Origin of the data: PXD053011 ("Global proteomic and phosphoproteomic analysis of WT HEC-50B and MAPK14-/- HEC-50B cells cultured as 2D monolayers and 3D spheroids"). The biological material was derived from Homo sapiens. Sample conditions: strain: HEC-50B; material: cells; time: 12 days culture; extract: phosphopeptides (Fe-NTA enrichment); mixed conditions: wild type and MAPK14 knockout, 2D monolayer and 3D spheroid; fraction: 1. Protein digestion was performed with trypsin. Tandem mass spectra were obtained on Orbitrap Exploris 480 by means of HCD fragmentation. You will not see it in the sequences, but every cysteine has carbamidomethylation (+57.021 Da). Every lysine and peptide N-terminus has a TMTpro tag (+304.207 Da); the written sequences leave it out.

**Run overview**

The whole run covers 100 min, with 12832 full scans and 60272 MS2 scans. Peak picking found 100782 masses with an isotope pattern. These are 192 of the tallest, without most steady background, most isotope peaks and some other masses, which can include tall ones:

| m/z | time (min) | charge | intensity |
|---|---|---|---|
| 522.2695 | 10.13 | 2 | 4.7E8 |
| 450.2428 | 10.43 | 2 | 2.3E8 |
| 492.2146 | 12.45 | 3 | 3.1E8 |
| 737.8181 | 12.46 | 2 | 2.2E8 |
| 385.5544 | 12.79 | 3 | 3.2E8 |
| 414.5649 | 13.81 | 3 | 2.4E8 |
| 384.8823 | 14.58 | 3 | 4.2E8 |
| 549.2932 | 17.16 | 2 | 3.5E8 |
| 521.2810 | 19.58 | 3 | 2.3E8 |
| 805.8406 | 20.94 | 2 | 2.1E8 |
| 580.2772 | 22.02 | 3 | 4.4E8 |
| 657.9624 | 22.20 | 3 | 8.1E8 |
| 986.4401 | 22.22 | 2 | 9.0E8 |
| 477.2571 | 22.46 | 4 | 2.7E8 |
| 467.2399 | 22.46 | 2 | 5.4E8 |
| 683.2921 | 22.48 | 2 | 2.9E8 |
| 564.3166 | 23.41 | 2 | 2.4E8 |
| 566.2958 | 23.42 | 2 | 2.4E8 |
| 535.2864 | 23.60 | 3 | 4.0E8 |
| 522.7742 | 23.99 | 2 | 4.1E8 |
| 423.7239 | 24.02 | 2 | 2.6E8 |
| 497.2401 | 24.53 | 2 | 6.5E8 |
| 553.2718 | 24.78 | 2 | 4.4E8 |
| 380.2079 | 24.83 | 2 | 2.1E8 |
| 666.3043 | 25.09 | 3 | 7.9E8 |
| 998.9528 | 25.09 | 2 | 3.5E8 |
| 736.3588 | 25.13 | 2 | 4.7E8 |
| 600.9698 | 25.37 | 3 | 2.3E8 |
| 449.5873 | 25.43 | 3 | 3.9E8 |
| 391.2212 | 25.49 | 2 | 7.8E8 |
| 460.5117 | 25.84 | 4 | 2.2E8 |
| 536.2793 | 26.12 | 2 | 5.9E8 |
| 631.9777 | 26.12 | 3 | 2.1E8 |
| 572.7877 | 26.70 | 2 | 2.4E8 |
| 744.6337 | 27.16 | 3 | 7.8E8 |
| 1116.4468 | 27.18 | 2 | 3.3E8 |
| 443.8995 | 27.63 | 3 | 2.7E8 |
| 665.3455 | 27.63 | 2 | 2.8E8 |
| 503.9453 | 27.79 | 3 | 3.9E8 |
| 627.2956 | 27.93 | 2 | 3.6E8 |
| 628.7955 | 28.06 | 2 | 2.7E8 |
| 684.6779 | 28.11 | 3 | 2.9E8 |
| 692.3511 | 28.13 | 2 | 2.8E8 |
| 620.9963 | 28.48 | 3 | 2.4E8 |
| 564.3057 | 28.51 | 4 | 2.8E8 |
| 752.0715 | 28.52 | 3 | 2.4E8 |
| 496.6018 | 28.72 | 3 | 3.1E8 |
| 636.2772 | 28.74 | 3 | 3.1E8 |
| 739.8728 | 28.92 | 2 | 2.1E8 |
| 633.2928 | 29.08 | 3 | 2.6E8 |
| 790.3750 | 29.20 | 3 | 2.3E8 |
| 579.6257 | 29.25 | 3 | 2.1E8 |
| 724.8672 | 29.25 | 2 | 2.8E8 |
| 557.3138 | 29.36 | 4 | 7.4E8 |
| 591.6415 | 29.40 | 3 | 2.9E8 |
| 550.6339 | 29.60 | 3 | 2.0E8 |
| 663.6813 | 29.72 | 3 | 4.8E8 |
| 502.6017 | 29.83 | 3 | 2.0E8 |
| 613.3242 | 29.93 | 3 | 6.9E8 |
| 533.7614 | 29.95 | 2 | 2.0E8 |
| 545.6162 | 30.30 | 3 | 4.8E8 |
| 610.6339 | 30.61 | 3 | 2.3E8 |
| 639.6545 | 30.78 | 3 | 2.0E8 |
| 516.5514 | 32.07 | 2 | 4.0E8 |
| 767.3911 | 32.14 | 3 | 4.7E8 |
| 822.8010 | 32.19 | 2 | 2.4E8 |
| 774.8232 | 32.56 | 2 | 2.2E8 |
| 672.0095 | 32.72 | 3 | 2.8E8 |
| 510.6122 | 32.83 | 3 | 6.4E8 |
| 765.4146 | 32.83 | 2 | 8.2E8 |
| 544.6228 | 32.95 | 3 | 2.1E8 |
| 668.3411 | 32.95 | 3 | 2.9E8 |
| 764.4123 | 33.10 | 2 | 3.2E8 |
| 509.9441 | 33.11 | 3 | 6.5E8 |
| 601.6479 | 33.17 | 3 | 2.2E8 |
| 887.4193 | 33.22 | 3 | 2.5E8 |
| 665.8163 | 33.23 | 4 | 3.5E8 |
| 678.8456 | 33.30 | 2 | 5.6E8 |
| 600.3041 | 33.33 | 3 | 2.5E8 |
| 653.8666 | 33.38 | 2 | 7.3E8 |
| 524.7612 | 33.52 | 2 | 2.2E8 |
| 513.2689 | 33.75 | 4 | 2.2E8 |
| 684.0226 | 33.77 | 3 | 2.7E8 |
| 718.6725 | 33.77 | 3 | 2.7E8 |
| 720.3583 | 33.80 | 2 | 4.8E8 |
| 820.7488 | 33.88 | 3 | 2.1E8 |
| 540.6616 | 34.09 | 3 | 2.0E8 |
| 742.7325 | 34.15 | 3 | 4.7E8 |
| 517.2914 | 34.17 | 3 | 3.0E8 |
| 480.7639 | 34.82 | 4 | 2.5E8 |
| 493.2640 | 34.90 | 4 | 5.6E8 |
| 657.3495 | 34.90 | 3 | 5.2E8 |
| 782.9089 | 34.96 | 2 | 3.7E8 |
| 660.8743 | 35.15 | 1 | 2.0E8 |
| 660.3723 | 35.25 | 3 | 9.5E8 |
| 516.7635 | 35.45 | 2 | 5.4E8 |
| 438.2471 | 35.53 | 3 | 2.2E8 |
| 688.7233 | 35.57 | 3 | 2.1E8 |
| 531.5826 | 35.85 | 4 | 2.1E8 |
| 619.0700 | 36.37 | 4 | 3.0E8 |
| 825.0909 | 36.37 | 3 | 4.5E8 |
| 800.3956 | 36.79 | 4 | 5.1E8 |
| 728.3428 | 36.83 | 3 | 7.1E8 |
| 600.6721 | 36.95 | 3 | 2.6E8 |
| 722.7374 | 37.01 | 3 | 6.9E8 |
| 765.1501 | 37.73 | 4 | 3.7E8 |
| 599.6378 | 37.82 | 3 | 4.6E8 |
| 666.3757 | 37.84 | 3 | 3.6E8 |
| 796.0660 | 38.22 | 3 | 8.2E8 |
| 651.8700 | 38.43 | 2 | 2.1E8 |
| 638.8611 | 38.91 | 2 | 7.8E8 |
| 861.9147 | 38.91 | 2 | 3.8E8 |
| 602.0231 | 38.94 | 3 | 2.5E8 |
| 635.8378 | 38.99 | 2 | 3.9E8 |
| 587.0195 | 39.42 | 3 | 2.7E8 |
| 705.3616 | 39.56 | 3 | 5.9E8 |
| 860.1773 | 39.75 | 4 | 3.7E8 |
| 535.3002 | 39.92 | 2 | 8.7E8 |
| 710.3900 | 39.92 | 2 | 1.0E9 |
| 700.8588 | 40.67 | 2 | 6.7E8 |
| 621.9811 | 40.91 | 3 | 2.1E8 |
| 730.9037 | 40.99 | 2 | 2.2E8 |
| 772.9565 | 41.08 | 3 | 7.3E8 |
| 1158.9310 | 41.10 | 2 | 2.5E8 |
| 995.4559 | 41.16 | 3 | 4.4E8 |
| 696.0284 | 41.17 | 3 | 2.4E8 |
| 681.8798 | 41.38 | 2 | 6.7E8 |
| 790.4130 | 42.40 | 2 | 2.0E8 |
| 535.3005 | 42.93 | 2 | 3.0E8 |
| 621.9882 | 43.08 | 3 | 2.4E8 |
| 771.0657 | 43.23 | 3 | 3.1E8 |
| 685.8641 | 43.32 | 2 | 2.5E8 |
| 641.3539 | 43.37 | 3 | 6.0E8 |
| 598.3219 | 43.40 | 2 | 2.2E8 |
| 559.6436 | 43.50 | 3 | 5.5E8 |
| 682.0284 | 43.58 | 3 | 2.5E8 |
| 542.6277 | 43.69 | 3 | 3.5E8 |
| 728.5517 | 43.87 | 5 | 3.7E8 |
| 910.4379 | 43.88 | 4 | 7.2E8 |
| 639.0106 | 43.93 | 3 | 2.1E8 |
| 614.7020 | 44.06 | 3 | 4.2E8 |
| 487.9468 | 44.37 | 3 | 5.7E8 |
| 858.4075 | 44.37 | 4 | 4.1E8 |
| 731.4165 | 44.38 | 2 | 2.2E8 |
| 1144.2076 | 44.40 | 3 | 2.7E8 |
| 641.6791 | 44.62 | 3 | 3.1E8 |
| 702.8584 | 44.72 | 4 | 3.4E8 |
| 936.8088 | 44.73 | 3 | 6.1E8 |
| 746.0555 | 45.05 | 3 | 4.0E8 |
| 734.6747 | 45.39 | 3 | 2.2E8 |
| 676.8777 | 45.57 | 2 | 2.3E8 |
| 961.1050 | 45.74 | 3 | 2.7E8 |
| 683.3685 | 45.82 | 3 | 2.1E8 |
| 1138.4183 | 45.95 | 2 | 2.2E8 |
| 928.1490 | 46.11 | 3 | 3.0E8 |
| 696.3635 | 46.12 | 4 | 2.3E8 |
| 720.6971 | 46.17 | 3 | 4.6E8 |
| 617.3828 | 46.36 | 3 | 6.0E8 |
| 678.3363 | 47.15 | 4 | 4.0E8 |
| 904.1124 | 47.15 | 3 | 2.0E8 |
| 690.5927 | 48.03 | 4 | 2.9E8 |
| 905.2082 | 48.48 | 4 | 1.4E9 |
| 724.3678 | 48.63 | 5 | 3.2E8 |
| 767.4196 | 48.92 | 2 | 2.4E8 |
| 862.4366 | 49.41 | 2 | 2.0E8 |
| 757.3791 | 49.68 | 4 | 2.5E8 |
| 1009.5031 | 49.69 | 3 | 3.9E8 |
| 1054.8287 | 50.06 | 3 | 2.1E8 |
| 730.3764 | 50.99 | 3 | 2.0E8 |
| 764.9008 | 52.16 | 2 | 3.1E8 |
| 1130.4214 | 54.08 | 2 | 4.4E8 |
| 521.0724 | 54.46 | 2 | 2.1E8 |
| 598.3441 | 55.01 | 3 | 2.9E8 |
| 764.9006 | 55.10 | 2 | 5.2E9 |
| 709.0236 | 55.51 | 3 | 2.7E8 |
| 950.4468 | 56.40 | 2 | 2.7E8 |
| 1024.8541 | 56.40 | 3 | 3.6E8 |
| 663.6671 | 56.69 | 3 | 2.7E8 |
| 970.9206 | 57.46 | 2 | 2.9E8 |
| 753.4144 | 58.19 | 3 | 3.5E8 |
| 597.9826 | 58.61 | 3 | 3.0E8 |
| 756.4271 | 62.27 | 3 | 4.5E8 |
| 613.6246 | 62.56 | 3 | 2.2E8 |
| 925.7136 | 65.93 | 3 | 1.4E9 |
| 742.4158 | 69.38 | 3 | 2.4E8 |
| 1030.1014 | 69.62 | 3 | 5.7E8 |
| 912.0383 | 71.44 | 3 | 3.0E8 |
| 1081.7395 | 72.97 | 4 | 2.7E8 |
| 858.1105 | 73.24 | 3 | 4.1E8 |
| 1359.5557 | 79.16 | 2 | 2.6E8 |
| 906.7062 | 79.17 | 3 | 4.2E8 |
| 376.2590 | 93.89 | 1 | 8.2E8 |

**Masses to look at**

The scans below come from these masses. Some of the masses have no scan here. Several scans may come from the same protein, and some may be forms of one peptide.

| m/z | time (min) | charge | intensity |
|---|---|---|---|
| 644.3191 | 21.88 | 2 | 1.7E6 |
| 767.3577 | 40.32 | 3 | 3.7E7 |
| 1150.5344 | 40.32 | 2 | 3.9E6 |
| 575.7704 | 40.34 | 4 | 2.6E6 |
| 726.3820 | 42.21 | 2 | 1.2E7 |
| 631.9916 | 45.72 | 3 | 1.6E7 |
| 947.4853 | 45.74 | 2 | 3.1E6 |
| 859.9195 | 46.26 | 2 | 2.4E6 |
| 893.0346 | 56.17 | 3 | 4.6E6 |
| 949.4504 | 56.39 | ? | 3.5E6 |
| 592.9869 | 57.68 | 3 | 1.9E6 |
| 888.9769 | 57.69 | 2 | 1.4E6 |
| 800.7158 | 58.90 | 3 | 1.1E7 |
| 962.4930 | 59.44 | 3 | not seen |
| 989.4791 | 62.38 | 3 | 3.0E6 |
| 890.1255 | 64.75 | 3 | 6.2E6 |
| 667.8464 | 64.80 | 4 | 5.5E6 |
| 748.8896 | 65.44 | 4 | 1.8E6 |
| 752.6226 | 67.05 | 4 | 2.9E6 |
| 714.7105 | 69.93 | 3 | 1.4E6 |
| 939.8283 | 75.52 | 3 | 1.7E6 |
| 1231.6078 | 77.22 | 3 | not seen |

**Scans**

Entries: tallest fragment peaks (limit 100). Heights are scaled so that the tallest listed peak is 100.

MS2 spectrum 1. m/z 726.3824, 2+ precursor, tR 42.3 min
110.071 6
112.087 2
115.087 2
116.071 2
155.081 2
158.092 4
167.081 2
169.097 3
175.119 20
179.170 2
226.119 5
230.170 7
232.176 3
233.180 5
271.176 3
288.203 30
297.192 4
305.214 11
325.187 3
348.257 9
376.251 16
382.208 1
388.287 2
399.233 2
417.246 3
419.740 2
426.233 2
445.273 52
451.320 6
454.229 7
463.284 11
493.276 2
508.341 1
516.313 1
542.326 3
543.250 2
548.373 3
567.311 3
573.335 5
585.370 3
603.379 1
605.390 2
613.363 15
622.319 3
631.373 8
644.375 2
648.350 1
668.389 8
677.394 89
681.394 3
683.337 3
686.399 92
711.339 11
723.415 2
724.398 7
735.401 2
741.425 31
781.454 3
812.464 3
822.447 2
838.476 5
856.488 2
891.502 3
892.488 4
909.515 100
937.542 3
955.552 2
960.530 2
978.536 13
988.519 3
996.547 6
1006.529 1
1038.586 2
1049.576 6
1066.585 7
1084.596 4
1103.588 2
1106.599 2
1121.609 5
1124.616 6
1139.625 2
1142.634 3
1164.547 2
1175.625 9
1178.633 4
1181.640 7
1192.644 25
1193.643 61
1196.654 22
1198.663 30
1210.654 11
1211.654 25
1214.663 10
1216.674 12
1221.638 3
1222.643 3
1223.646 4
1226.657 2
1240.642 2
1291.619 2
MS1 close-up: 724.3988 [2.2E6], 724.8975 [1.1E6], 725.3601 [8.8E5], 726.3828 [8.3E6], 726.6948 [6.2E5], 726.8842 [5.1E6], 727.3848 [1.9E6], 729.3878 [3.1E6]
Candidate: AS[+79.9663]PAPAGVEIR
Confidence: confident, 99%
Protein: Isoform LCRMP-4 of Dihydropyrimidinase-related protein 3 (DPYSL3, Q14195-2)
Peak labels: 175.119 = y1 | 288.203 = y2 | 417.246 = y3 | 516.313 = y4 | 573.335 = y5 | 644.375 = y6 | 741.425 = y7 | 812.464 = y8 | 909.515 = y9 | 376.251 = b1 | 543.250 = b2 | 711.339 = b4 | 158.092 = y1-NH3 | 271.176 = y2-NH3 | 399.233 = y3-H2O | 723.415 = y7-H2O | 724.398 = y7-NH3 | 891.502 = y9-H2O | 892.488 = y9-NH3 | 978.536 = y10-H3PO4 | 445.273 = b2-H3PO4 | 542.326 = b3-H3PO4 | 613.363 = b4-H3PO4 | 781.454 = b6-H3PO4 | 838.476 = b7-H3PO4 | 937.542 = b8-H3PO4 | 1066.585 = b9-H3PO4 | 348.257 = a1 | 677.394 = precursor-H3PO4^2+ | 169.097 = internal PA | 226.119 = internal PAG | 325.187 = internal PAGV | 454.229 = internal PAGVE | 493.276 = internal PAPAGV | 567.311 = internal PAGVEI | 112.087 = imm R-NH3 | 305.214 = intact tag

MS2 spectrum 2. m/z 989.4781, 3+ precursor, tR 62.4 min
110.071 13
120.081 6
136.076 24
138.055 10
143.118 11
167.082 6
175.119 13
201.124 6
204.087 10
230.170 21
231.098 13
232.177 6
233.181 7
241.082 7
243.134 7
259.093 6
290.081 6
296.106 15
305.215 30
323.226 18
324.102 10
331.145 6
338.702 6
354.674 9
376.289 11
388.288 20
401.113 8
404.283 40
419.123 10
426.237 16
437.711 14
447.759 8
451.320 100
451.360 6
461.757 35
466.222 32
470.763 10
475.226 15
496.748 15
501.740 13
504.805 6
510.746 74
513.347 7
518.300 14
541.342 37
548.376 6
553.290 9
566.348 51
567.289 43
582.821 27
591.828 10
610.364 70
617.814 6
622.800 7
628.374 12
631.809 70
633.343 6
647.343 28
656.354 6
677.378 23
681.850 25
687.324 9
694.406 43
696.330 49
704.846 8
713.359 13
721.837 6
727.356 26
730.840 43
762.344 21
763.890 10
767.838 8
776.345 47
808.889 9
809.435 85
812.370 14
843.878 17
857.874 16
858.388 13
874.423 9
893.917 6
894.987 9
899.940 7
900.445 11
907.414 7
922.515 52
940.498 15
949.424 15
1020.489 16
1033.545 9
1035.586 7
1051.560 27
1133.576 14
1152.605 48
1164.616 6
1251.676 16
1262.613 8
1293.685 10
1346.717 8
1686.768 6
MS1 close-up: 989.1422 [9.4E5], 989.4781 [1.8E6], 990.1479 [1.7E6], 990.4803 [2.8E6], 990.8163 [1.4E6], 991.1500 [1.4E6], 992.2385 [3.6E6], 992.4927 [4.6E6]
Candidate: VHSPS[+79.9663]GALEECYVTEIDQDK with an M+1 precursor
Confidence: possible, 50%
Next best: VHS[+79.9663]PSGALEECYVTEIDQDK with an M+1 precursor [possible, 45%]
Same sequence; the site is what is uncertain.
Protein: Filamin-A (FLNA, P21333)
Peak labels (first sequence): 451.320 = y1 | 566.348 = y2 | 694.406 = y3 | 809.435 = y4 | 922.515 = y5 | 461.757 = y5^2+ | 1051.560 = y6 | 1152.605 = y7 | 1251.676 = y8 | 404.283 = b1 | 541.342 = b2 | 628.374 = b3 | 475.226 = b6^2+ | 1020.489 = b7 | 510.746 = b7^2+ | 1133.576 = b8 | 567.289 = b8^2+ | 1262.613 = b9 | 631.809 = b9^2+ | 696.330 = b10^2+ | 776.345 = b11^2+ | 857.874 = b12^2+ | 907.414 = b13^2+ | 677.378 = y3-NH3 | 338.702 = y3-H2O^2+ | 1033.545 = y6-H2O | 610.364 = b3-H2O | 874.423 = b5-H2O | 437.711 = b5-H2O^2+ | 426.237 = b6-H3PO4^2+ | 466.222 = b6-H2O^2+ | 501.740 = b7-H2O^2+ | 1035.586 = b8-H3PO4 | 518.300 = b8-H3PO4^2+ | 582.821 = b9-H3PO4^2+ | 622.800 = b9-H2O^2+ | 1293.685 = b10-H3PO4 | 647.343 = b10-H3PO4^2+ | 687.324 = b10-H2O^2+ | 727.356 = b11-H3PO4^2+ | 808.889 = b12-H3PO4^2+ | 376.289 = a1 | 513.347 = a2 | 201.124 = internal VT | 231.098 = internal TE | 241.082 = internal EE-H2O | 243.134 = internal LE | 259.093 = internal EE | 290.081 = internal EC | 296.106 = internal CY-CO | 324.102 = internal CY | 401.113 = internal EEC-H2O | 419.123 = internal EEC | 110.071 = imm H | 136.076 = imm Y | 305.215 = intact tag

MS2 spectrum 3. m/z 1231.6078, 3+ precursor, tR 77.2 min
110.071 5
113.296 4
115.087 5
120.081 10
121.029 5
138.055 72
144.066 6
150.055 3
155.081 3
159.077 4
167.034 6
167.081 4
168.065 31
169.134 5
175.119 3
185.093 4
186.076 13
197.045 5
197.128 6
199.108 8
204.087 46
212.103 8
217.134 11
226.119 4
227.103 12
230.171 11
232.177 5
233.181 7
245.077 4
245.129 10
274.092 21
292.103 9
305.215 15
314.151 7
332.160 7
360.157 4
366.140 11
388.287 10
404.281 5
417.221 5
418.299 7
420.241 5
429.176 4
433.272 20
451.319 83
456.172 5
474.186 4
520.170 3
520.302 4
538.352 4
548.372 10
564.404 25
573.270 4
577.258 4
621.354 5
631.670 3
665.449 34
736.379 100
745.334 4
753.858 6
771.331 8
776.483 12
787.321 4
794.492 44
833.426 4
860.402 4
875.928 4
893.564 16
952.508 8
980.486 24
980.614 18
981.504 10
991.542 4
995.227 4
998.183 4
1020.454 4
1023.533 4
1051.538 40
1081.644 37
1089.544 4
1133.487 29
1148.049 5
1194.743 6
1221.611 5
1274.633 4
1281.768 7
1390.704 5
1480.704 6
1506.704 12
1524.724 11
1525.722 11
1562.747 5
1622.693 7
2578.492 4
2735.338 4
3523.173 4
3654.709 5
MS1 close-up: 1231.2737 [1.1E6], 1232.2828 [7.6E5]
Candidate: QSTDPFATS[+79.9663]STDPFSAANNSSITSVETLK with an M+1 precursor
Confidence: possible, 55%
Next best: QSTDPFAT[+79.9663]SSTDPFSAANNSSITSVETLK with an M+1 precursor [unlikely, 35%]
Same sequence; the site is what is uncertain.
Protein: Epidermal growth factor receptor substrate 15 (EPS15, P42566)
Peak labels (first sequence): 451.319 = y1 | 564.404 = y2 | 665.449 = y3 | 794.492 = y4 | 893.564 = y5 | 1081.644 = y7 | 1194.743 = y8 | 1281.768 = y9 | 433.272 = b1 | 520.302 = b2 | 621.354 = b3 | 736.379 = b4 | 833.426 = b5 | 980.486 = b6 | 1051.538 = b7 | 1622.693 = b12 | 776.483 = y4-H2O | 1221.611 = b9-H3PO4 | 1524.724 = b12-H3PO4 | 952.508 = a6 | 159.077 = internal SA | 217.134 = internal PF-CO | 245.129 = internal PF | 314.151 = internal PFS-H2O | 332.160 = internal PFS | 360.157 = internal DPF | 120.081 = imm F | 305.215 = intact tag | 1525.722 = b12-H3PO4 M+1

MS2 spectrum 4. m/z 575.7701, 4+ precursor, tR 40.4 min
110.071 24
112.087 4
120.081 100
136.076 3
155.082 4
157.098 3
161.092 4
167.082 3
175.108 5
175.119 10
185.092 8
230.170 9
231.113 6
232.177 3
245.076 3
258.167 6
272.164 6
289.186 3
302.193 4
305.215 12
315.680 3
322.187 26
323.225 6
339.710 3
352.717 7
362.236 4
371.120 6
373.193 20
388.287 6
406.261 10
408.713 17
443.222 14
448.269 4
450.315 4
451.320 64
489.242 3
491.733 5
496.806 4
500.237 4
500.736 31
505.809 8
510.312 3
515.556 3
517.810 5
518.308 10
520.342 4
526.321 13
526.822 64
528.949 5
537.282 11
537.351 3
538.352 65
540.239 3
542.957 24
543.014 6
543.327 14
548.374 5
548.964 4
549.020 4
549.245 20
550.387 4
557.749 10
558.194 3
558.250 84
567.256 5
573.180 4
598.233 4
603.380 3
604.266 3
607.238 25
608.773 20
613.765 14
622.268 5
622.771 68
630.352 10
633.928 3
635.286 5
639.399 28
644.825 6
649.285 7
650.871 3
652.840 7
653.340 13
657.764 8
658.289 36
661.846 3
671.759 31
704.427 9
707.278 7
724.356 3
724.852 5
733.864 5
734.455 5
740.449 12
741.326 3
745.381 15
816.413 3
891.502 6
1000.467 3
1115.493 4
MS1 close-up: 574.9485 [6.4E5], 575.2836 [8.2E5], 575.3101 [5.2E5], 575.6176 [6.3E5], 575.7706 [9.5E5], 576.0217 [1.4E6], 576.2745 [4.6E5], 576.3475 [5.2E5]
Candidate: THSDAS[+79.9663]DDEAFTTSK
Confidence: confident, 99%
Protein: Rho GTPase-activating protein 5 (ARHGAP5, Q13017)
Peak labels: 451.320 = y1 | 538.352 = y2 | 639.399 = y3 | 740.449 = y4 | 406.261 = b1 | 272.164 = b2^2+ | 630.352 = b3 | 315.680 = b3^2+ | 745.381 = b4 | 373.193 = b4^2+ | 816.413 = b5 | 408.713 = b5^2+ | 607.238 = b8^2+ | 671.759 = b9^2+ | 707.278 = b10^2+ | 520.342 = y2-H2O | 443.222 = b6-H3PO4^2+ | 1000.467 = b7-H3PO4 | 500.736 = b7-H3PO4^2+ | 1115.493 = b8-H3PO4 | 558.250 = b8-H3PO4^2+ | 598.233 = b8-H2O^2+ | 622.771 = b9-H3PO4^2+ | 658.289 = b10-H3PO4^2+ | 245.076 = internal DE | 110.071 = imm H | 120.081 = imm F | 305.215 = intact tag

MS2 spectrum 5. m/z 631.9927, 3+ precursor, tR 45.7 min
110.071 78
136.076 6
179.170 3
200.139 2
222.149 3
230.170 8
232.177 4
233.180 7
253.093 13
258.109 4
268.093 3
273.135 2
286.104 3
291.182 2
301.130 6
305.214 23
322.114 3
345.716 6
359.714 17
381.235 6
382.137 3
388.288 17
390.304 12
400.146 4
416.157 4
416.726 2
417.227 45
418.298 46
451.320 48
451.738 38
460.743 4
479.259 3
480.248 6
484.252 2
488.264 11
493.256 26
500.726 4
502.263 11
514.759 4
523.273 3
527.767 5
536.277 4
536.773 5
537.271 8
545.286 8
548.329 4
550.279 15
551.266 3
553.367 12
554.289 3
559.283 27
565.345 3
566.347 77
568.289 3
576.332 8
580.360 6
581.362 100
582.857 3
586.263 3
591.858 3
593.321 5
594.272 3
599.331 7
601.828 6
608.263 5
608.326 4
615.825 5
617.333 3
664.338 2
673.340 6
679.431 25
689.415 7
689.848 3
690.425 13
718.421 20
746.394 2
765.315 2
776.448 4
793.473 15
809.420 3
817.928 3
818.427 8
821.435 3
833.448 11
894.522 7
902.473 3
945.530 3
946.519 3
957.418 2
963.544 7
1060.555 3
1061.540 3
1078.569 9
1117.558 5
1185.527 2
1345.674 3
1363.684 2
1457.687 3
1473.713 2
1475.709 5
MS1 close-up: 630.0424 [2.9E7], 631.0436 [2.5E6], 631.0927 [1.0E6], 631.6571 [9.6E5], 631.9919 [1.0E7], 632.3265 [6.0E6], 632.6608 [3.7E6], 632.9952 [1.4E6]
Candidate: LYHDS[+79.9663]TNIDK
Confidence: confident, 99%
Protein: Rho GTPase-activating protein 5 (ARHGAP5, Q13017)
Peak labels: 451.320 = y1 | 566.347 = y2 | 679.431 = y3 | 793.473 = y4 | 894.522 = y5 | 418.298 = b1 | 581.362 = b2 | 718.421 = b3 | 359.714 = b3^2+ | 833.448 = b4 | 417.227 = b4^2+ | 500.726 = b5^2+ | 776.448 = y4-NH3 | 963.544 = y6-H3PO4 | 1078.569 = y7-H3PO4 | 689.848 = y9-H3PO4^2+ | 902.473 = b5-H3PO4 | 451.738 = b5-H3PO4^2+ | 502.263 = b6-H3PO4^2+ | 1117.558 = b7-H3PO4 | 559.283 = b7-H3PO4^2+ | 615.825 = b8-H3PO4^2+ | 1345.674 = b9-H3PO4 | 673.340 = b9-H3PO4^2+ | 390.304 = a1 | 553.367 = a2 | 690.425 = a3 | 599.331 = precursor-H3PO4^3+ | 253.093 = internal HD | 273.135 = internal YH-CO | 301.130 = internal YH | 416.157 = internal YHD | 110.071 = imm H | 136.076 = imm Y | 305.214 = intact tag

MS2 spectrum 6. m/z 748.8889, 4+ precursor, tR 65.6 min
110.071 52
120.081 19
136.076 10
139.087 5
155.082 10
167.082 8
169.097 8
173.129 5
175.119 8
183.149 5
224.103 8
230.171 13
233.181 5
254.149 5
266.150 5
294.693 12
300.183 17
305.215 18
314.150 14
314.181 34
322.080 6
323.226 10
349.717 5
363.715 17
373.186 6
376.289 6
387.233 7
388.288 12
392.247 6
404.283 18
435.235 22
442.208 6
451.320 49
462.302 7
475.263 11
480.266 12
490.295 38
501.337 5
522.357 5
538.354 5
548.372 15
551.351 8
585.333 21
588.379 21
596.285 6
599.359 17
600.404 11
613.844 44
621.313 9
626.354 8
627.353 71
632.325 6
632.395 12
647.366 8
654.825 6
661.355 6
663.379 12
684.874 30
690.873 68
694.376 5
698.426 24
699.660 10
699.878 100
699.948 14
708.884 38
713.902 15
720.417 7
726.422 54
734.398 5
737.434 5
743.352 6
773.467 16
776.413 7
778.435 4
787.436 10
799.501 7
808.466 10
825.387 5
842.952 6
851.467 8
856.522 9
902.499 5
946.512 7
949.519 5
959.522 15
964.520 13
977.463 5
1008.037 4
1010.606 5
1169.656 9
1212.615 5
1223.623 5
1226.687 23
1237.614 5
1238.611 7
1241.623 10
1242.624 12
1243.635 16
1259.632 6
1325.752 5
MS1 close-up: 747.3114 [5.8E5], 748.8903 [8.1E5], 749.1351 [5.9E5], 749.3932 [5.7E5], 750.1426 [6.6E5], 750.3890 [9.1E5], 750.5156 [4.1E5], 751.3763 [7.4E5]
Candidate: GQHVPGS[+79.9663]PFQFTVGPLGEGGAHK
Confidence: confident, 99%
Protein: Filamin-A (FLNA, P21333) (or a close relative)
Peak labels: 451.320 = y1 | 588.379 = y2 | 294.693 = y2^2+ | 387.233 = y5^2+ | 902.499 = y6 | 959.522 = y7 | 480.266 = y7^2+ | 1169.656 = y9 | 585.333 = y9^2+ | 1226.687 = y10 | 613.844 = y10^2+ | 1325.752 = y11 | 663.379 = y11^2+ | 713.902 = y12^2+ | 787.436 = y13^2+ | 851.467 = y14^2+ | 490.295 = b2 | 627.353 = b3 | 314.181 = b3^2+ | 726.422 = b4 | 363.715 = b4^2+ | 698.426 = y4-H2O | 778.435 = y13-H2O^2+ | 842.952 = y14-NH3^2+ | 964.520 = y16-H2O^2+ | 1008.037 = y17-H3PO4^2+ | 949.519 = b7-H3PO4 | 475.263 = b7-H3PO4^2+ | 661.355 = b10-H3PO4^2+ | 825.387 = b12-H2O^2+ | 462.302 = a2 | 599.359 = a3 | 155.082 = internal PG | 254.149 = internal VPG | 322.080 = internal PGS[+79.9663] | 373.186 = internal PFQ | 110.071 = imm H | 120.081 = imm F | 305.215 = intact tag

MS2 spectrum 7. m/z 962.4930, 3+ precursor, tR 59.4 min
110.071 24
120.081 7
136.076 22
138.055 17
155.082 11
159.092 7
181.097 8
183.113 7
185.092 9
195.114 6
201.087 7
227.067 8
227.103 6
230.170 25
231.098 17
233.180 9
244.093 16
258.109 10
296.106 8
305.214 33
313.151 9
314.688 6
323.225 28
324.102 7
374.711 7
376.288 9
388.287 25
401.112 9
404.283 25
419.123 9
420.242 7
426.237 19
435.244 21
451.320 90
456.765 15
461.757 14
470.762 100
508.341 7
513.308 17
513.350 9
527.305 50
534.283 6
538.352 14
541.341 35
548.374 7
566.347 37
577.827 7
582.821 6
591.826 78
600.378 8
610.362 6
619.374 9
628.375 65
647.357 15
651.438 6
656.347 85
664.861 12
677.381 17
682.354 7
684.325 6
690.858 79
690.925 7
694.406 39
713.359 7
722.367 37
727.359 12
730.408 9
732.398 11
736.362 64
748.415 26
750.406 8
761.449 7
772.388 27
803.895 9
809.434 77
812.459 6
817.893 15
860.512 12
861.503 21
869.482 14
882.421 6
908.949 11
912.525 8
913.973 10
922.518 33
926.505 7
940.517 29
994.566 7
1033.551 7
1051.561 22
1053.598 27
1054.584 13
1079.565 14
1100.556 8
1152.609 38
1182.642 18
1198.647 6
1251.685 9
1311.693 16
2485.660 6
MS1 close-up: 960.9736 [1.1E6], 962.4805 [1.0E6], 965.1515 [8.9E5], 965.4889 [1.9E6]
Candidate: VHSPSGALEECYVTEIDQDK
Confidence: probable, 90%
Protein: Filamin-A (FLNA, P21333)
Peak labels: 451.320 = y1 | 566.347 = y2 | 694.406 = y3 | 809.434 = y4 | 922.518 = y5 | 1051.561 = y6 | 1152.609 = y7 | 1251.685 = y8 | 404.283 = b1 | 541.341 = b2 | 628.375 = b3 | 314.688 = b3^2+ | 812.459 = b5 | 869.482 = b6 | 435.244 = b6^2+ | 940.517 = b7 | 470.762 = b7^2+ | 1053.598 = b8 | 527.305 = b8^2+ | 1182.642 = b9 | 591.826 = b9^2+ | 1311.693 = b10 | 656.347 = b10^2+ | 736.362 = b11^2+ | 817.893 = b12^2+ | 677.381 = y3-NH3 | 1033.551 = y6-H2O | 610.362 = b3-H2O | 426.237 = b6-H2O^2+ | 582.821 = b9-H2O^2+ | 727.359 = b11-H2O^2+ | 908.949 = b14-H2O^2+ | 376.288 = a1 | 513.350 = a2 | 600.378 = a3 | 912.525 = a7 | 185.092 = internal SP | 231.098 = internal TE | 244.093 = internal DQ | 296.106 = internal CY-CO | 313.151 = internal PSGA | 324.102 = internal CY | 401.112 = internal EEC-H2O | 419.123 = internal EEC | 110.071 = imm H | 136.076 = imm Y | 305.214 = intact tag

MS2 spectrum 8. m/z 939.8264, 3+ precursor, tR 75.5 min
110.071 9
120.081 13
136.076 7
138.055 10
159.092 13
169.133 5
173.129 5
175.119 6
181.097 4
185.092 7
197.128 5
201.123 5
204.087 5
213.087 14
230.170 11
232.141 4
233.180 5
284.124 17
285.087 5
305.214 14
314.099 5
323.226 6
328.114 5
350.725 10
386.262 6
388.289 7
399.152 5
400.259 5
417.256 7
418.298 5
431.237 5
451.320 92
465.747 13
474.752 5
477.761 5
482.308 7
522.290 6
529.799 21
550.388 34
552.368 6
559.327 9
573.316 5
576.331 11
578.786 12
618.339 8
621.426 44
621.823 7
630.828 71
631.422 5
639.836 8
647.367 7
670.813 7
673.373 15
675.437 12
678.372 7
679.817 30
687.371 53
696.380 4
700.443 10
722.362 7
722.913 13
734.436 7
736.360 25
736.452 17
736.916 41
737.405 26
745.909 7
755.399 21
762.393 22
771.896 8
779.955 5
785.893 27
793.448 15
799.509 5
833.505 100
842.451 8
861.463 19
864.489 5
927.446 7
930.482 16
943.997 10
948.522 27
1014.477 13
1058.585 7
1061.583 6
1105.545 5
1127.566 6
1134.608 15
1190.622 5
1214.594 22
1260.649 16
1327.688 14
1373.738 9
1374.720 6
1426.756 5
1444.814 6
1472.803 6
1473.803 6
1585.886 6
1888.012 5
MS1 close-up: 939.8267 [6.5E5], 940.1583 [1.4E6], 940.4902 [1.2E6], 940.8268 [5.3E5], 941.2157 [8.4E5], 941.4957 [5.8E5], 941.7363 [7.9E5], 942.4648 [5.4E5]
Candidate: GRIS[+79.9663]VGSDSDLVIWDPDAVK
Confidence: confident, 99%
Protein: Isoform LCRMP-4 of Dihydropyrimidinase-related protein 3 (DPYSL3, Q14195-2) (or a close relative)
Peak labels: 451.320 = y1 | 550.388 = y2 | 621.426 = y3 | 736.452 = y4 | 833.505 = y5 | 417.256 = y5^2+ | 1134.608 = y7 | 631.422 = b3 | 477.761 = b6^2+ | 578.786 = b8^2+ | 679.817 = b10^2+ | 736.360 = b11^2+ | 785.893 = b12^2+ | 700.443 = b4-H3PO4 | 350.725 = b4-H3PO4^2+ | 799.509 = b5-H3PO4 | 400.259 = b5-H3PO4^2+ | 1058.585 = b8-H3PO4 | 529.799 = b8-H3PO4^2+ | 573.316 = b9-H3PO4^2+ | 1260.649 = b10-H3PO4 | 630.828 = b10-H3PO4^2+ | 670.813 = b10-H2O^2+ | 1373.738 = b11-H3PO4 | 687.371 = b11-H3PO4^2+ | 1472.803 = b12-H3PO4 | 1585.886 = b13-H3PO4 | 793.448 = b13-H3PO4^2+ | 943.997 = b15-H3PO4^2+ | 185.092 = internal DP-CO | 213.087 = internal DP | 284.124 = internal PDA | 328.114 = internal DPD | 399.152 = internal DPDA | 159.092 = imm W | 305.214 = intact tag | 1473.803 = b12-H3PO4 M+1
Probable co-eluting peptide: DGVADVSIEDSVISLSGDHCIIGR (3+), giving 175.119 = y1 | 232.141 = y2 | 576.331 = b3 | 618.339 = y5 | 647.367 = b4 | 755.399 = y6 | 762.393 = b5 | 861.463 = b6 | 927.446 = y8 | 1014.477 = y9 | 1061.583 = b8 | 1127.566 = y10 | 1190.622 = b9 | 1214.594 = y11 | 1426.756 = y13

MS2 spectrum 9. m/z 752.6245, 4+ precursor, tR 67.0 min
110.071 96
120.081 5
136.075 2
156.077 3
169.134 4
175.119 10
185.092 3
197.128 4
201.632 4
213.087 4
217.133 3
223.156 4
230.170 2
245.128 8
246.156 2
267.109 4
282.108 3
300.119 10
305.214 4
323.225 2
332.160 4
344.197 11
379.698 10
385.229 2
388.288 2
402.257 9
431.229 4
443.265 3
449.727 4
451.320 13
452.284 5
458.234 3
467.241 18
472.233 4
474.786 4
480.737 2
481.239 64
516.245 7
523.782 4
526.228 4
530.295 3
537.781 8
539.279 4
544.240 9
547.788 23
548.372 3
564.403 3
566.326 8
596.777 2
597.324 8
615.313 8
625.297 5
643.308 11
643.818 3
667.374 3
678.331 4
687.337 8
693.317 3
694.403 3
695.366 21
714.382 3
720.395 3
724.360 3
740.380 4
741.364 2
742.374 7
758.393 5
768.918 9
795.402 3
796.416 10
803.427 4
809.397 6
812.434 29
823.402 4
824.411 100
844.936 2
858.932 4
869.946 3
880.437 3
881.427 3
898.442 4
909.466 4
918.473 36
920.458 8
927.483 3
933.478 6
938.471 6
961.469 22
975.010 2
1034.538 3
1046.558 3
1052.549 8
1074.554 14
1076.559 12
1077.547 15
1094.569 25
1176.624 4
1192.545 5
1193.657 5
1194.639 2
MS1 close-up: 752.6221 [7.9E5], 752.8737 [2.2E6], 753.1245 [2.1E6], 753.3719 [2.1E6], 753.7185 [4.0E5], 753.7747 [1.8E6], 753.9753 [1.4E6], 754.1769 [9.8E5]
Candidate: FNEEHIPDSPFVVPVAS[+79.9663]PSGDARR
Confidence: confident, 99%
Protein: Filamin-A (FLNA, P21333)
Peak labels: 175.119 = y1 | 402.257 = y3 | 201.632 = y3^2+ | 758.393 = y7 | 379.698 = y7^2+ | 1192.545 = y11 | 596.777 = y11^2+ | 452.284 = b1 | 566.326 = b2 | 695.366 = b3 | 824.411 = b4 | 961.469 = b5 | 481.239 = b5^2+ | 1074.554 = b6 | 537.781 = b6^2+ | 643.818 = b8^2+ | 687.337 = b9^2+ | 809.397 = b11^2+ | 858.932 = b12^2+ | 385.229 = y3-NH3 | 740.380 = y7-H2O | 741.364 = y7-NH3 | 898.442 = y9-H3PO4 | 449.727 = y9-H3PO4^2+ | 1094.569 = y11-H3PO4 | 547.788 = y11-H3PO4^2+ | 597.324 = y12-H3PO4^2+ | 720.395 = y14-H3PO4^2+ | 768.918 = y15-H3PO4^2+ | 812.434 = y16-H3PO4^2+ | 869.946 = y17-H3PO4^2+ | 918.473 = y18-H3PO4^2+ | 975.010 = y19-H3PO4^2+ | 472.233 = b5-H2O^2+ | 1076.559 = b17-H3PO4^2+ | 667.374 = a3 | 796.416 = a4 | 933.478 = a5 | 1046.558 = a6 | 169.134 = internal VP-CO | 185.092 = internal SP | 197.128 = internal VP | 213.087 = internal PD | 217.133 = internal PF-CO | 245.128 = internal PF | 267.109 = internal EH | 282.108 = internal PDS-H2O | 300.119 = internal PDS | 332.160 = internal SPF | 344.197 = internal PFV | 431.229 = internal SPFV | 443.265 = internal PFVV | 544.240 = internal PDSPF | 643.308 = internal PDSPFV | 110.071 = imm H | 120.081 = imm F | 305.214 = intact tag

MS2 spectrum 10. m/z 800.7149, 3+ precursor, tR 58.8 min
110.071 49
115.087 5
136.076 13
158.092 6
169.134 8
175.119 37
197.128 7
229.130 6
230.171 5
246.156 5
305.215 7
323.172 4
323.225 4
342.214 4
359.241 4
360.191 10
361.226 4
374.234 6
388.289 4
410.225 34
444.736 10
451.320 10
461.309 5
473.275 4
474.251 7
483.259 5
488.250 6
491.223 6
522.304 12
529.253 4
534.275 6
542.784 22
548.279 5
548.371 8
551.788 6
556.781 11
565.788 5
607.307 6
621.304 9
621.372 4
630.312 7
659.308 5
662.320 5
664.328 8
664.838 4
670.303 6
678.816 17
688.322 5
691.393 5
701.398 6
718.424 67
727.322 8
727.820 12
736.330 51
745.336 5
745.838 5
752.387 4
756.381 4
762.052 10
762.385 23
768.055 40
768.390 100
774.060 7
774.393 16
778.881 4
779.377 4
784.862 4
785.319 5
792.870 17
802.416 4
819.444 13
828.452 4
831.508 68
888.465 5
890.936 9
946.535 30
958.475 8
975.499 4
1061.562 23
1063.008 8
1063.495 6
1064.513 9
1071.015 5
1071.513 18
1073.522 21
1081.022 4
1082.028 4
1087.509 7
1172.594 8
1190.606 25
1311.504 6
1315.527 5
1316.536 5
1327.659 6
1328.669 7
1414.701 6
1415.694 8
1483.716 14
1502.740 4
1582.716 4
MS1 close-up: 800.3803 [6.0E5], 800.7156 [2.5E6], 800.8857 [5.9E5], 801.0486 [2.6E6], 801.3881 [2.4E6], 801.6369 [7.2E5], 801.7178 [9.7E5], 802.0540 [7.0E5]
Candidate: RGWDS[+79.9663]SHEDDLPVYLAR
Confidence: confident, 98%
Protein: Isoform LCRMP-4 of Dihydropyrimidinase-related protein 3 (DPYSL3, Q14195-2)
Peak labels: 175.119 = y1 | 246.156 = y2 | 359.241 = y3 | 522.304 = y4 | 621.372 = y5 | 718.424 = y6 | 831.508 = y7 | 946.535 = y8 | 1061.562 = y9 | 1190.606 = y10 | 1327.659 = y11 | 1414.701 = y12 | 819.444 = b4 | 410.225 = b4^2+ | 785.319 = b10^2+ | 158.092 = y1-NH3 | 229.130 = y2-NH3 | 342.214 = y3-NH3 | 701.398 = y6-NH3 | 1172.594 = y10-H2O | 1483.716 = y13-H3PO4 | 802.416 = b4-NH3 | 888.465 = b5-H3PO4 | 444.736 = b5-H3PO4^2+ | 975.499 = b6-H3PO4 | 488.250 = b6-H3PO4^2+ | 556.781 = b7-H3PO4^2+ | 621.304 = b8-H3PO4^2+ | 678.816 = b9-H3PO4^2+ | 736.330 = b10-H3PO4^2+ | 792.870 = b11-H3PO4^2+ | 890.936 = b13-H3PO4^2+ | 768.055 = precursor-H3PO4^3+ | 169.134 = internal PV-CO | 197.128 = internal PV | 360.191 = internal PVY | 473.275 = internal LPVY | 110.071 = imm H | 136.076 = imm Y | 305.215 = intact tag | 768.390 = precursor-H3PO4^3+ M+1 | 1328.669 = y11 M+1 | 1415.694 = y12 M+1

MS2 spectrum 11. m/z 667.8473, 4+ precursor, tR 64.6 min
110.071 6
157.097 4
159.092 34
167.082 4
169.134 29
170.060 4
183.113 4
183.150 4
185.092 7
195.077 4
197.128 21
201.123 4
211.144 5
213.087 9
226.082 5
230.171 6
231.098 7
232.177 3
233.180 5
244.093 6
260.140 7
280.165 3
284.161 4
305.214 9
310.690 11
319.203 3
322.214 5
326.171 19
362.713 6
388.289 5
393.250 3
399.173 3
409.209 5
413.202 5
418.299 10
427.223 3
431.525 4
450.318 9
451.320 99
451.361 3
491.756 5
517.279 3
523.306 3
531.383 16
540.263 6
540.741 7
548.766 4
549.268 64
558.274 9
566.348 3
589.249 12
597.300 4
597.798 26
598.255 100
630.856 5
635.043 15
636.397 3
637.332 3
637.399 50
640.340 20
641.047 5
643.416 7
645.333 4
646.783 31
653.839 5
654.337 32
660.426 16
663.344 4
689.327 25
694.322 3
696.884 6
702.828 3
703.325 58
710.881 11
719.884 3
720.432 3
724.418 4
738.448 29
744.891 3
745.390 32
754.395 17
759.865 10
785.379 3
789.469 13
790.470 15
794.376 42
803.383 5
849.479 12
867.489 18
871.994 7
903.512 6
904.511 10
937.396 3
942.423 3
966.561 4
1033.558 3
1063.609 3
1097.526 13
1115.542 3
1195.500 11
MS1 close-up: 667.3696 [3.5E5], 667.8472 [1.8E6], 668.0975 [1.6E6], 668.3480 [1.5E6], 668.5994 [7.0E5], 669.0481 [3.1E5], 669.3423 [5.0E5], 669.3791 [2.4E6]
Candidate: HRGS[+79.9663]EEDPLLSPVETWK
Confidence: confident, 99%
Protein: Rho GTPase-activating protein 5 (ARHGAP5, Q13017)
Peak labels: 451.320 = y1 | 637.399 = y2 | 319.203 = y2^2+ | 738.448 = y3 | 867.489 = y4 | 966.561 = y5 | 1063.609 = y6 | 540.741 = b6^2+ | 1195.500 = b7 | 598.255 = b7^2+ | 399.173 = b7^3+ | 646.783 = b8^2+ | 431.525 = b8^3+ | 703.325 = b9^2+ | 759.865 = b10^2+ | 803.383 = b11^2+ | 310.690 = y2-NH3^2+ | 720.432 = y3-H2O | 849.479 = y4-H2O | 523.306 = y6-H2O^2+ | 724.418 = b4-H3PO4 | 362.713 = b4-H3PO4^2+ | 491.756 = b6-H3PO4^2+ | 1097.526 = b7-H3PO4 | 549.268 = b7-H3PO4^2+ | 589.249 = b7-H2O^2+ | 597.798 = b8-H3PO4^2+ | 654.337 = b9-H3PO4^2+ | 694.322 = b9-H2O^2+ | 710.881 = b10-H3PO4^2+ | 754.395 = b11-H3PO4^2+ | 794.376 = b11-H2O^2+ | 663.344 = precursor-H2O^4+ | 157.097 = internal SP-CO | 167.082 = internal SP-H2O | 169.134 = internal PV-CO | 183.113 = internal LS-H2O | 183.150 = internal PL-CO | 185.092 = internal SP | 197.128 = internal PV | 201.123 = internal LS | 211.144 = internal PL | 213.087 = internal DP | 231.098 = internal ET | 284.161 = internal SPV | 326.171 = internal DPL | 413.202 = internal SPVE | 110.071 = imm H | 159.092 = imm W | 305.214 = intact tag

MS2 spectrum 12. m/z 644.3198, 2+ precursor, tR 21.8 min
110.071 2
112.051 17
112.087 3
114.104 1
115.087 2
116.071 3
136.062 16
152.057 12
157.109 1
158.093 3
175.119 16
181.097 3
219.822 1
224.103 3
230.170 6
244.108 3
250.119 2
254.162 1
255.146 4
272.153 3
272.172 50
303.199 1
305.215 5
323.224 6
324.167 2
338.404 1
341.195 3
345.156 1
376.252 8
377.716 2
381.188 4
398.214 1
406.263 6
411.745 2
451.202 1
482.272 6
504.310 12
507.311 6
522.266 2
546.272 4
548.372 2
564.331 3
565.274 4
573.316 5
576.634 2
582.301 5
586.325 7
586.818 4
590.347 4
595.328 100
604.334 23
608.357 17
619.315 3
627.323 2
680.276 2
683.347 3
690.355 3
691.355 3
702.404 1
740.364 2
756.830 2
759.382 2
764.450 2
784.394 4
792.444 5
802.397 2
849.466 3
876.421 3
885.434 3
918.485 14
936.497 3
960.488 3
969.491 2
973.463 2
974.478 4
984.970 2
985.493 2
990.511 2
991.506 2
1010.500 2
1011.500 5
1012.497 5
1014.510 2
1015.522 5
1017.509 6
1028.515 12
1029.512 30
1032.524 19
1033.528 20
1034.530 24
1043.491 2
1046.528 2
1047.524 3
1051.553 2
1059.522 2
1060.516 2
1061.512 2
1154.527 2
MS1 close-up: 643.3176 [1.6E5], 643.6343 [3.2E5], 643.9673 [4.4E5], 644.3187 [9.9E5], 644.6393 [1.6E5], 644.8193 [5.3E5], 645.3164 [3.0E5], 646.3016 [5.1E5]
Candidate: TTTPSGS[+79.9663]PR
Confidence: confident, 99%
Protein: AP2-associated protein kinase 1 (AAK1, Q2M2I8)
Peak labels: 175.119 = y1 | 272.172 = y2 | 680.276 = y6 | 406.263 = b1 | 507.311 = b2 | 608.357 = b3 | 792.444 = b5 | 849.466 = b6 | 157.109 = y1-H2O | 158.093 = y1-NH3 | 254.162 = y2-H2O | 255.146 = y2-NH3 | 341.195 = y3-H3PO4 | 398.214 = y4-H3PO4 | 582.301 = y6-H3PO4 | 683.347 = y7-H3PO4 | 784.394 = y8-H3PO4 | 590.347 = b3-H2O | 918.485 = b7-H3PO4 | 764.450 = a5 | 595.328 = precursor-H3PO4^2+ | 112.087 = imm R-NH3 | 305.215 = intact tag

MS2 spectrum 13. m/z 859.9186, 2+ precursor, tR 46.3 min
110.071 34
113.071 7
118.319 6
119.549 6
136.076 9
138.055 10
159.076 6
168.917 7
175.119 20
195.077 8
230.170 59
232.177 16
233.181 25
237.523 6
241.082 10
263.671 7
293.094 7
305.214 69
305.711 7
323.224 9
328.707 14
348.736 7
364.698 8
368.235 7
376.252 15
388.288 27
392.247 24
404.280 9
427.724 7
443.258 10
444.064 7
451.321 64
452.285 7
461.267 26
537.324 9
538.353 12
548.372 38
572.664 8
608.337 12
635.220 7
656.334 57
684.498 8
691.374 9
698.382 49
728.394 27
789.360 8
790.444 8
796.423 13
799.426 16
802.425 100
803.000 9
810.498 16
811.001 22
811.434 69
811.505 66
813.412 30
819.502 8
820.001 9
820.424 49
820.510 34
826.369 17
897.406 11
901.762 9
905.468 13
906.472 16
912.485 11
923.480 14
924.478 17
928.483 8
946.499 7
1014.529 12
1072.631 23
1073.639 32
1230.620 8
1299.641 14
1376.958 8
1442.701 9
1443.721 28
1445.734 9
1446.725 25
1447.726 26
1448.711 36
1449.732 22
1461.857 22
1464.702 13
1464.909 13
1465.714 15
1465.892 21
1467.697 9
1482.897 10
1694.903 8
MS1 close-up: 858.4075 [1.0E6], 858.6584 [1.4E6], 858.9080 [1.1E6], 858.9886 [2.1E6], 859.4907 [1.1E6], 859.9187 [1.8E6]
Candidate: SS[+79.9663]FTVDCSK
Confidence: probable, 85%
Protein: Filamin-A (FLNA, P21333)
Peak labels: 451.321 = y1 | 538.353 = y2 | 698.382 = y3 | 813.412 = y4 | 912.485 = y5 | 392.247 = b1 | 461.267 = b2-H3PO4 | 608.337 = b3-H3PO4 | 923.480 = b6-H3PO4 | 305.214 = intact tag

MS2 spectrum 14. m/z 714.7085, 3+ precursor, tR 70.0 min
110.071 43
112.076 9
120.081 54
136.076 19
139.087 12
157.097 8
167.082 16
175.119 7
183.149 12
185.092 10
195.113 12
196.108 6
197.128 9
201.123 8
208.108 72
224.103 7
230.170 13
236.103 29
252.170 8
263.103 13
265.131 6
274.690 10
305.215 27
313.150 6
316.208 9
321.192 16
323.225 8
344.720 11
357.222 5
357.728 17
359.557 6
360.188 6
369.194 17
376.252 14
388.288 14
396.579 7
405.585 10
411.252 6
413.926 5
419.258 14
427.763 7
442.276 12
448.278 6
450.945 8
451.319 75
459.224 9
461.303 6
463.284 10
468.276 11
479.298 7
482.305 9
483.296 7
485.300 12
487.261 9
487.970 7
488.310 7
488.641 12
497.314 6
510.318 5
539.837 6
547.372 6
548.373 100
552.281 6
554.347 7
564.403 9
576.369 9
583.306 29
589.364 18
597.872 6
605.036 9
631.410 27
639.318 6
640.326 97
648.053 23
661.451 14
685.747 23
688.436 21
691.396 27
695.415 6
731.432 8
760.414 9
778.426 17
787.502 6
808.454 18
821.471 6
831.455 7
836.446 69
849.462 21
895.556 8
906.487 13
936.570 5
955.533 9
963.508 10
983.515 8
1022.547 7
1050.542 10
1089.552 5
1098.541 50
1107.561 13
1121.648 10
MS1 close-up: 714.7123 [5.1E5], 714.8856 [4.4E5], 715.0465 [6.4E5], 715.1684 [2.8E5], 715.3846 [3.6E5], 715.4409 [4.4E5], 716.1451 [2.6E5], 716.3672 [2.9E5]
Candidate: YDGPVFDLTTT[+79.9663]PK
Confidence: probable, 95%
Protein: Isoform LCRMP-4 of Dihydropyrimidinase-related protein 3 (DPYSL3, Q14195-2) (or a close relative)
Peak labels: 451.319 = y1 | 548.373 = y2 | 274.690 = y2^2+ | 468.276 = b1 | 583.306 = b2 | 640.326 = b3 | 836.446 = b5 | 983.515 = b6 | 1098.541 = b7 | 631.410 = y3-H3PO4 | 316.208 = y3-H3PO4^2+ | 808.454 = a5 | 459.224 = internal PVFD | 120.081 = imm F | 136.076 = imm Y | 305.215 = intact tag

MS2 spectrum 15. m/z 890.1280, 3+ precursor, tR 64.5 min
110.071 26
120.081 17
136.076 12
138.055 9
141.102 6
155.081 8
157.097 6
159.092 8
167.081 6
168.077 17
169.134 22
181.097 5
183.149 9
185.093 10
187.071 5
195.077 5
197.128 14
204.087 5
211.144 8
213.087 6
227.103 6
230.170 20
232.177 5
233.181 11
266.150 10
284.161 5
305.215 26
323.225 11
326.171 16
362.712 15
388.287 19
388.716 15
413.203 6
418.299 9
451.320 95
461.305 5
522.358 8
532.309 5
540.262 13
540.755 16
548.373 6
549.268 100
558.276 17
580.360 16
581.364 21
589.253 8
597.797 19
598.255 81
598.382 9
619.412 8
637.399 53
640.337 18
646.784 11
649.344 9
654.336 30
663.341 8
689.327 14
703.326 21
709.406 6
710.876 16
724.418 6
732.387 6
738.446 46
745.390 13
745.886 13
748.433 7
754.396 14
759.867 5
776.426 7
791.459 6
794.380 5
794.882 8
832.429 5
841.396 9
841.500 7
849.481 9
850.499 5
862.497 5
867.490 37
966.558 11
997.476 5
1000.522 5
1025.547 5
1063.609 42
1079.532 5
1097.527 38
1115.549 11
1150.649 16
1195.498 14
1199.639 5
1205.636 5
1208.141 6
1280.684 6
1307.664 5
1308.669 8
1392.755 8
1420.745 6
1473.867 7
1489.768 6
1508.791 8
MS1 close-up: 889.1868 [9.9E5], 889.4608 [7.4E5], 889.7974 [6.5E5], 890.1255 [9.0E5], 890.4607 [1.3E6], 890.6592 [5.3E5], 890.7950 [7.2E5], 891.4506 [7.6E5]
The same neutral mass as scan 11, in a different charge state and at about the same time. Shared peaks include scan 11's b9^2+, b10^2+, y1, y2, y3, y4, y5 and y6.
Candidate: HRGS[+79.9663]EEDPLLSPVETWK
Confidence: confident, 99%
Protein: Rho GTPase-activating protein 5 (ARHGAP5, Q13017)
Peak labels: 451.320 = y1 | 637.399 = y2 | 738.446 = y3 | 867.490 = y4 | 966.558 = y5 | 1063.609 = y6 | 532.309 = y6^2+ | 1150.649 = y7 | 1473.867 = y10 | 1195.498 = b7 | 598.255 = b7^2+ | 646.784 = b8^2+ | 703.326 = b9^2+ | 759.867 = b10^2+ | 849.481 = y4-H2O | 580.360 = b2-H2O | 724.418 = b4-H3PO4 | 362.712 = b4-H3PO4^2+ | 1097.527 = b7-H3PO4 | 549.268 = b7-H3PO4^2+ | 589.253 = b7-H2O^2+ | 597.797 = b8-H3PO4^2+ | 1307.664 = b9-H3PO4 | 654.336 = b9-H3PO4^2+ | 1420.745 = b10-H3PO4 | 710.876 = b10-H3PO4^2+ | 754.396 = b11-H3PO4^2+ | 794.380 = b11-H2O^2+ | 157.097 = internal SP-CO | 167.081 = internal SP-H2O | 169.134 = internal PV-CO | 183.149 = internal PL-CO | 185.093 = internal SP | 197.128 = internal PV | 211.144 = internal PL | 213.087 = internal DP | 266.150 = internal SPV-H2O | 284.161 = internal SPV | 326.171 = internal DPL | 413.203 = internal SPVE | 110.071 = imm H | 159.092 = imm W | 305.215 = intact tag | 794.882 = b11-H2O^2+ M+1 | 1308.669 = b9-H3PO4 M+1

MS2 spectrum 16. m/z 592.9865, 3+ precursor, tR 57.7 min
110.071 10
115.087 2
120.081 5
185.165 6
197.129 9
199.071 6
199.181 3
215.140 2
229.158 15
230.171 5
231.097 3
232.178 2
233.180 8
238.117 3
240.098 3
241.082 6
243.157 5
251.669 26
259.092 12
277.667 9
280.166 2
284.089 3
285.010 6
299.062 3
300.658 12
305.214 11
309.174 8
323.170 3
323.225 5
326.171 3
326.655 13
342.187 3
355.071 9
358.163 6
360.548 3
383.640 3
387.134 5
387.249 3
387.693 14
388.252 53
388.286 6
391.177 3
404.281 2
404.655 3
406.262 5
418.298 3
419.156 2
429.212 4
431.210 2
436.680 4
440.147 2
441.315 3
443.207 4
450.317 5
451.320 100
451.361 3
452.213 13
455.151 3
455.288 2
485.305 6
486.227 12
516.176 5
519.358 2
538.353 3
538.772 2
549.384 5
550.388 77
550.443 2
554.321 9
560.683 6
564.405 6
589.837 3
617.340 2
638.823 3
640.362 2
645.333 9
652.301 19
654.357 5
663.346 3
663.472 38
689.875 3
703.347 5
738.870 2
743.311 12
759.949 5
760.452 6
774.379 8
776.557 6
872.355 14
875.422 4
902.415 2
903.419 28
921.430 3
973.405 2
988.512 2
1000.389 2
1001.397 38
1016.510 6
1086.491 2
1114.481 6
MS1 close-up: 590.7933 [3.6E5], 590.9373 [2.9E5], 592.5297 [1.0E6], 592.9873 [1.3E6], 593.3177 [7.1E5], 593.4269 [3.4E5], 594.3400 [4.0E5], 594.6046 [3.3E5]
Candidate: T[+79.9663]PCEEILVK
Confidence: confident, 99%
Protein: Filamin-A (FLNA, P21333)
Peak labels: 451.320 = y1 | 550.388 = y2 | 663.472 = y3 | 776.557 = y4 | 486.227 = b1 | 743.311 = b3 | 872.355 = b4 | 1001.397 = b5 | 1114.481 = b6 | 485.305 = b2-H3PO4 | 645.333 = b3-H3PO4 | 774.379 = b4-H3PO4 | 903.419 = b5-H3PO4 | 1016.510 = b6-H3PO4 | 973.405 = a5 | 1086.491 = a6 | 231.097 = internal EE-CO | 241.082 = internal EE-H2O | 259.092 = internal EE | 387.134 = internal PCE | 455.288 = internal EILV | 516.176 = internal PCEE | 305.214 = intact tag

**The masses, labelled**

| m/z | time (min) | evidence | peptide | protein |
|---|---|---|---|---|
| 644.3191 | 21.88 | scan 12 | TTTPSGS[+79.9663]PR | AAK1 |
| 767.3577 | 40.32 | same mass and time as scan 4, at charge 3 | THSDAS[+79.9663]DDEAFTTSK | ARHGAP5 |
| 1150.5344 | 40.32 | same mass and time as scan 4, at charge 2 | THSDAS[+79.9663]DDEAFTTSK | ARHGAP5 |
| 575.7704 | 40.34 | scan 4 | THSDAS[+79.9663]DDEAFTTSK | ARHGAP5 |
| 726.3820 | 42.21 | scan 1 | AS[+79.9663]PAPAGVEIR | DPYSL3 |
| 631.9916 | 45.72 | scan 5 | LYHDS[+79.9663]TNIDK | ARHGAP5 |
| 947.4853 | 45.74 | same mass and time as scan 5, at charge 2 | LYHDS[+79.9663]TNIDK | ARHGAP5 |
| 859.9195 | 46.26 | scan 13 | SS[+79.9663]FTVDCSK | FLNA |
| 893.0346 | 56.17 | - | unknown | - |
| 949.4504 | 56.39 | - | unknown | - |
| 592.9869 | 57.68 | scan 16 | T[+79.9663]PCEEILVK | FLNA |
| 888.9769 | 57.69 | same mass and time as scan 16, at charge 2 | T[+79.9663]PCEEILVK | FLNA |
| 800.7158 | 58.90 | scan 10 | RGWDS[+79.9663]SHEDDLPVYLAR | DPYSL3 |
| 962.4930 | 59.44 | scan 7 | VHSPSGALEECYVTEIDQDK | FLNA |
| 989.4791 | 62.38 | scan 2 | VHSPS[+79.9663]GALEECYVTEIDQDK with an M+1 precursor (site uncertain) | FLNA |
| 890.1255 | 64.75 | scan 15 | HRGS[+79.9663]EEDPLLSPVETWK | ARHGAP5 |
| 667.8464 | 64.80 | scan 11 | HRGS[+79.9663]EEDPLLSPVETWK | ARHGAP5 |
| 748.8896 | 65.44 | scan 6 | GQHVPGS[+79.9663]PFQFTVGPLGEGGAHK | FLNA (or a close relative) |
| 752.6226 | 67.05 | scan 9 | FNEEHIPDSPFVVPVAS[+79.9663]PSGDARR | FLNA |
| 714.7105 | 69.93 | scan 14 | YDGPVFDLTTT[+79.9663]PK | DPYSL3 (or a close relative) |
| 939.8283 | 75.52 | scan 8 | GRIS[+79.9663]VGSDSDLVIWDPDAVK | DPYSL3 (or a close relative) |
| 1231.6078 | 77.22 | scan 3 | QSTDPFATS[+79.9663]STDPFSAANNSSITSVETLK with an M+1 precursor (site uncertain) | EPS15 |

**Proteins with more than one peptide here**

- Scans 1, 8, 10 and 14: 4 peptides of Isoform LCRMP-4 of Dihydropyrimidinase-related protein 3 (DPYSL3, Q14195-2). These scans cover residues 6-22, 101-111, 513-532 and 613-625 of its 684 residues. 2 of the peptides could also come from a close relative.
- Scans 2, 6, 7, 9, 13 and 16: 5 peptides of Filamin-A (FLNA, P21333). These scans cover residues 2218-2240, 2311-2334, 2368-2387, 2576-2584 and 2599-2607 of its 2647 residues. 1 of the peptides could also come from a close relative.
- Scans 4, 5, 11 and 15: 3 peptides of Rho GTPase-activating protein 5 (ARHGAP5, Q13017). These scans cover residues 586-595, 1171-1185 and 1192-1208 of its 1502 residues.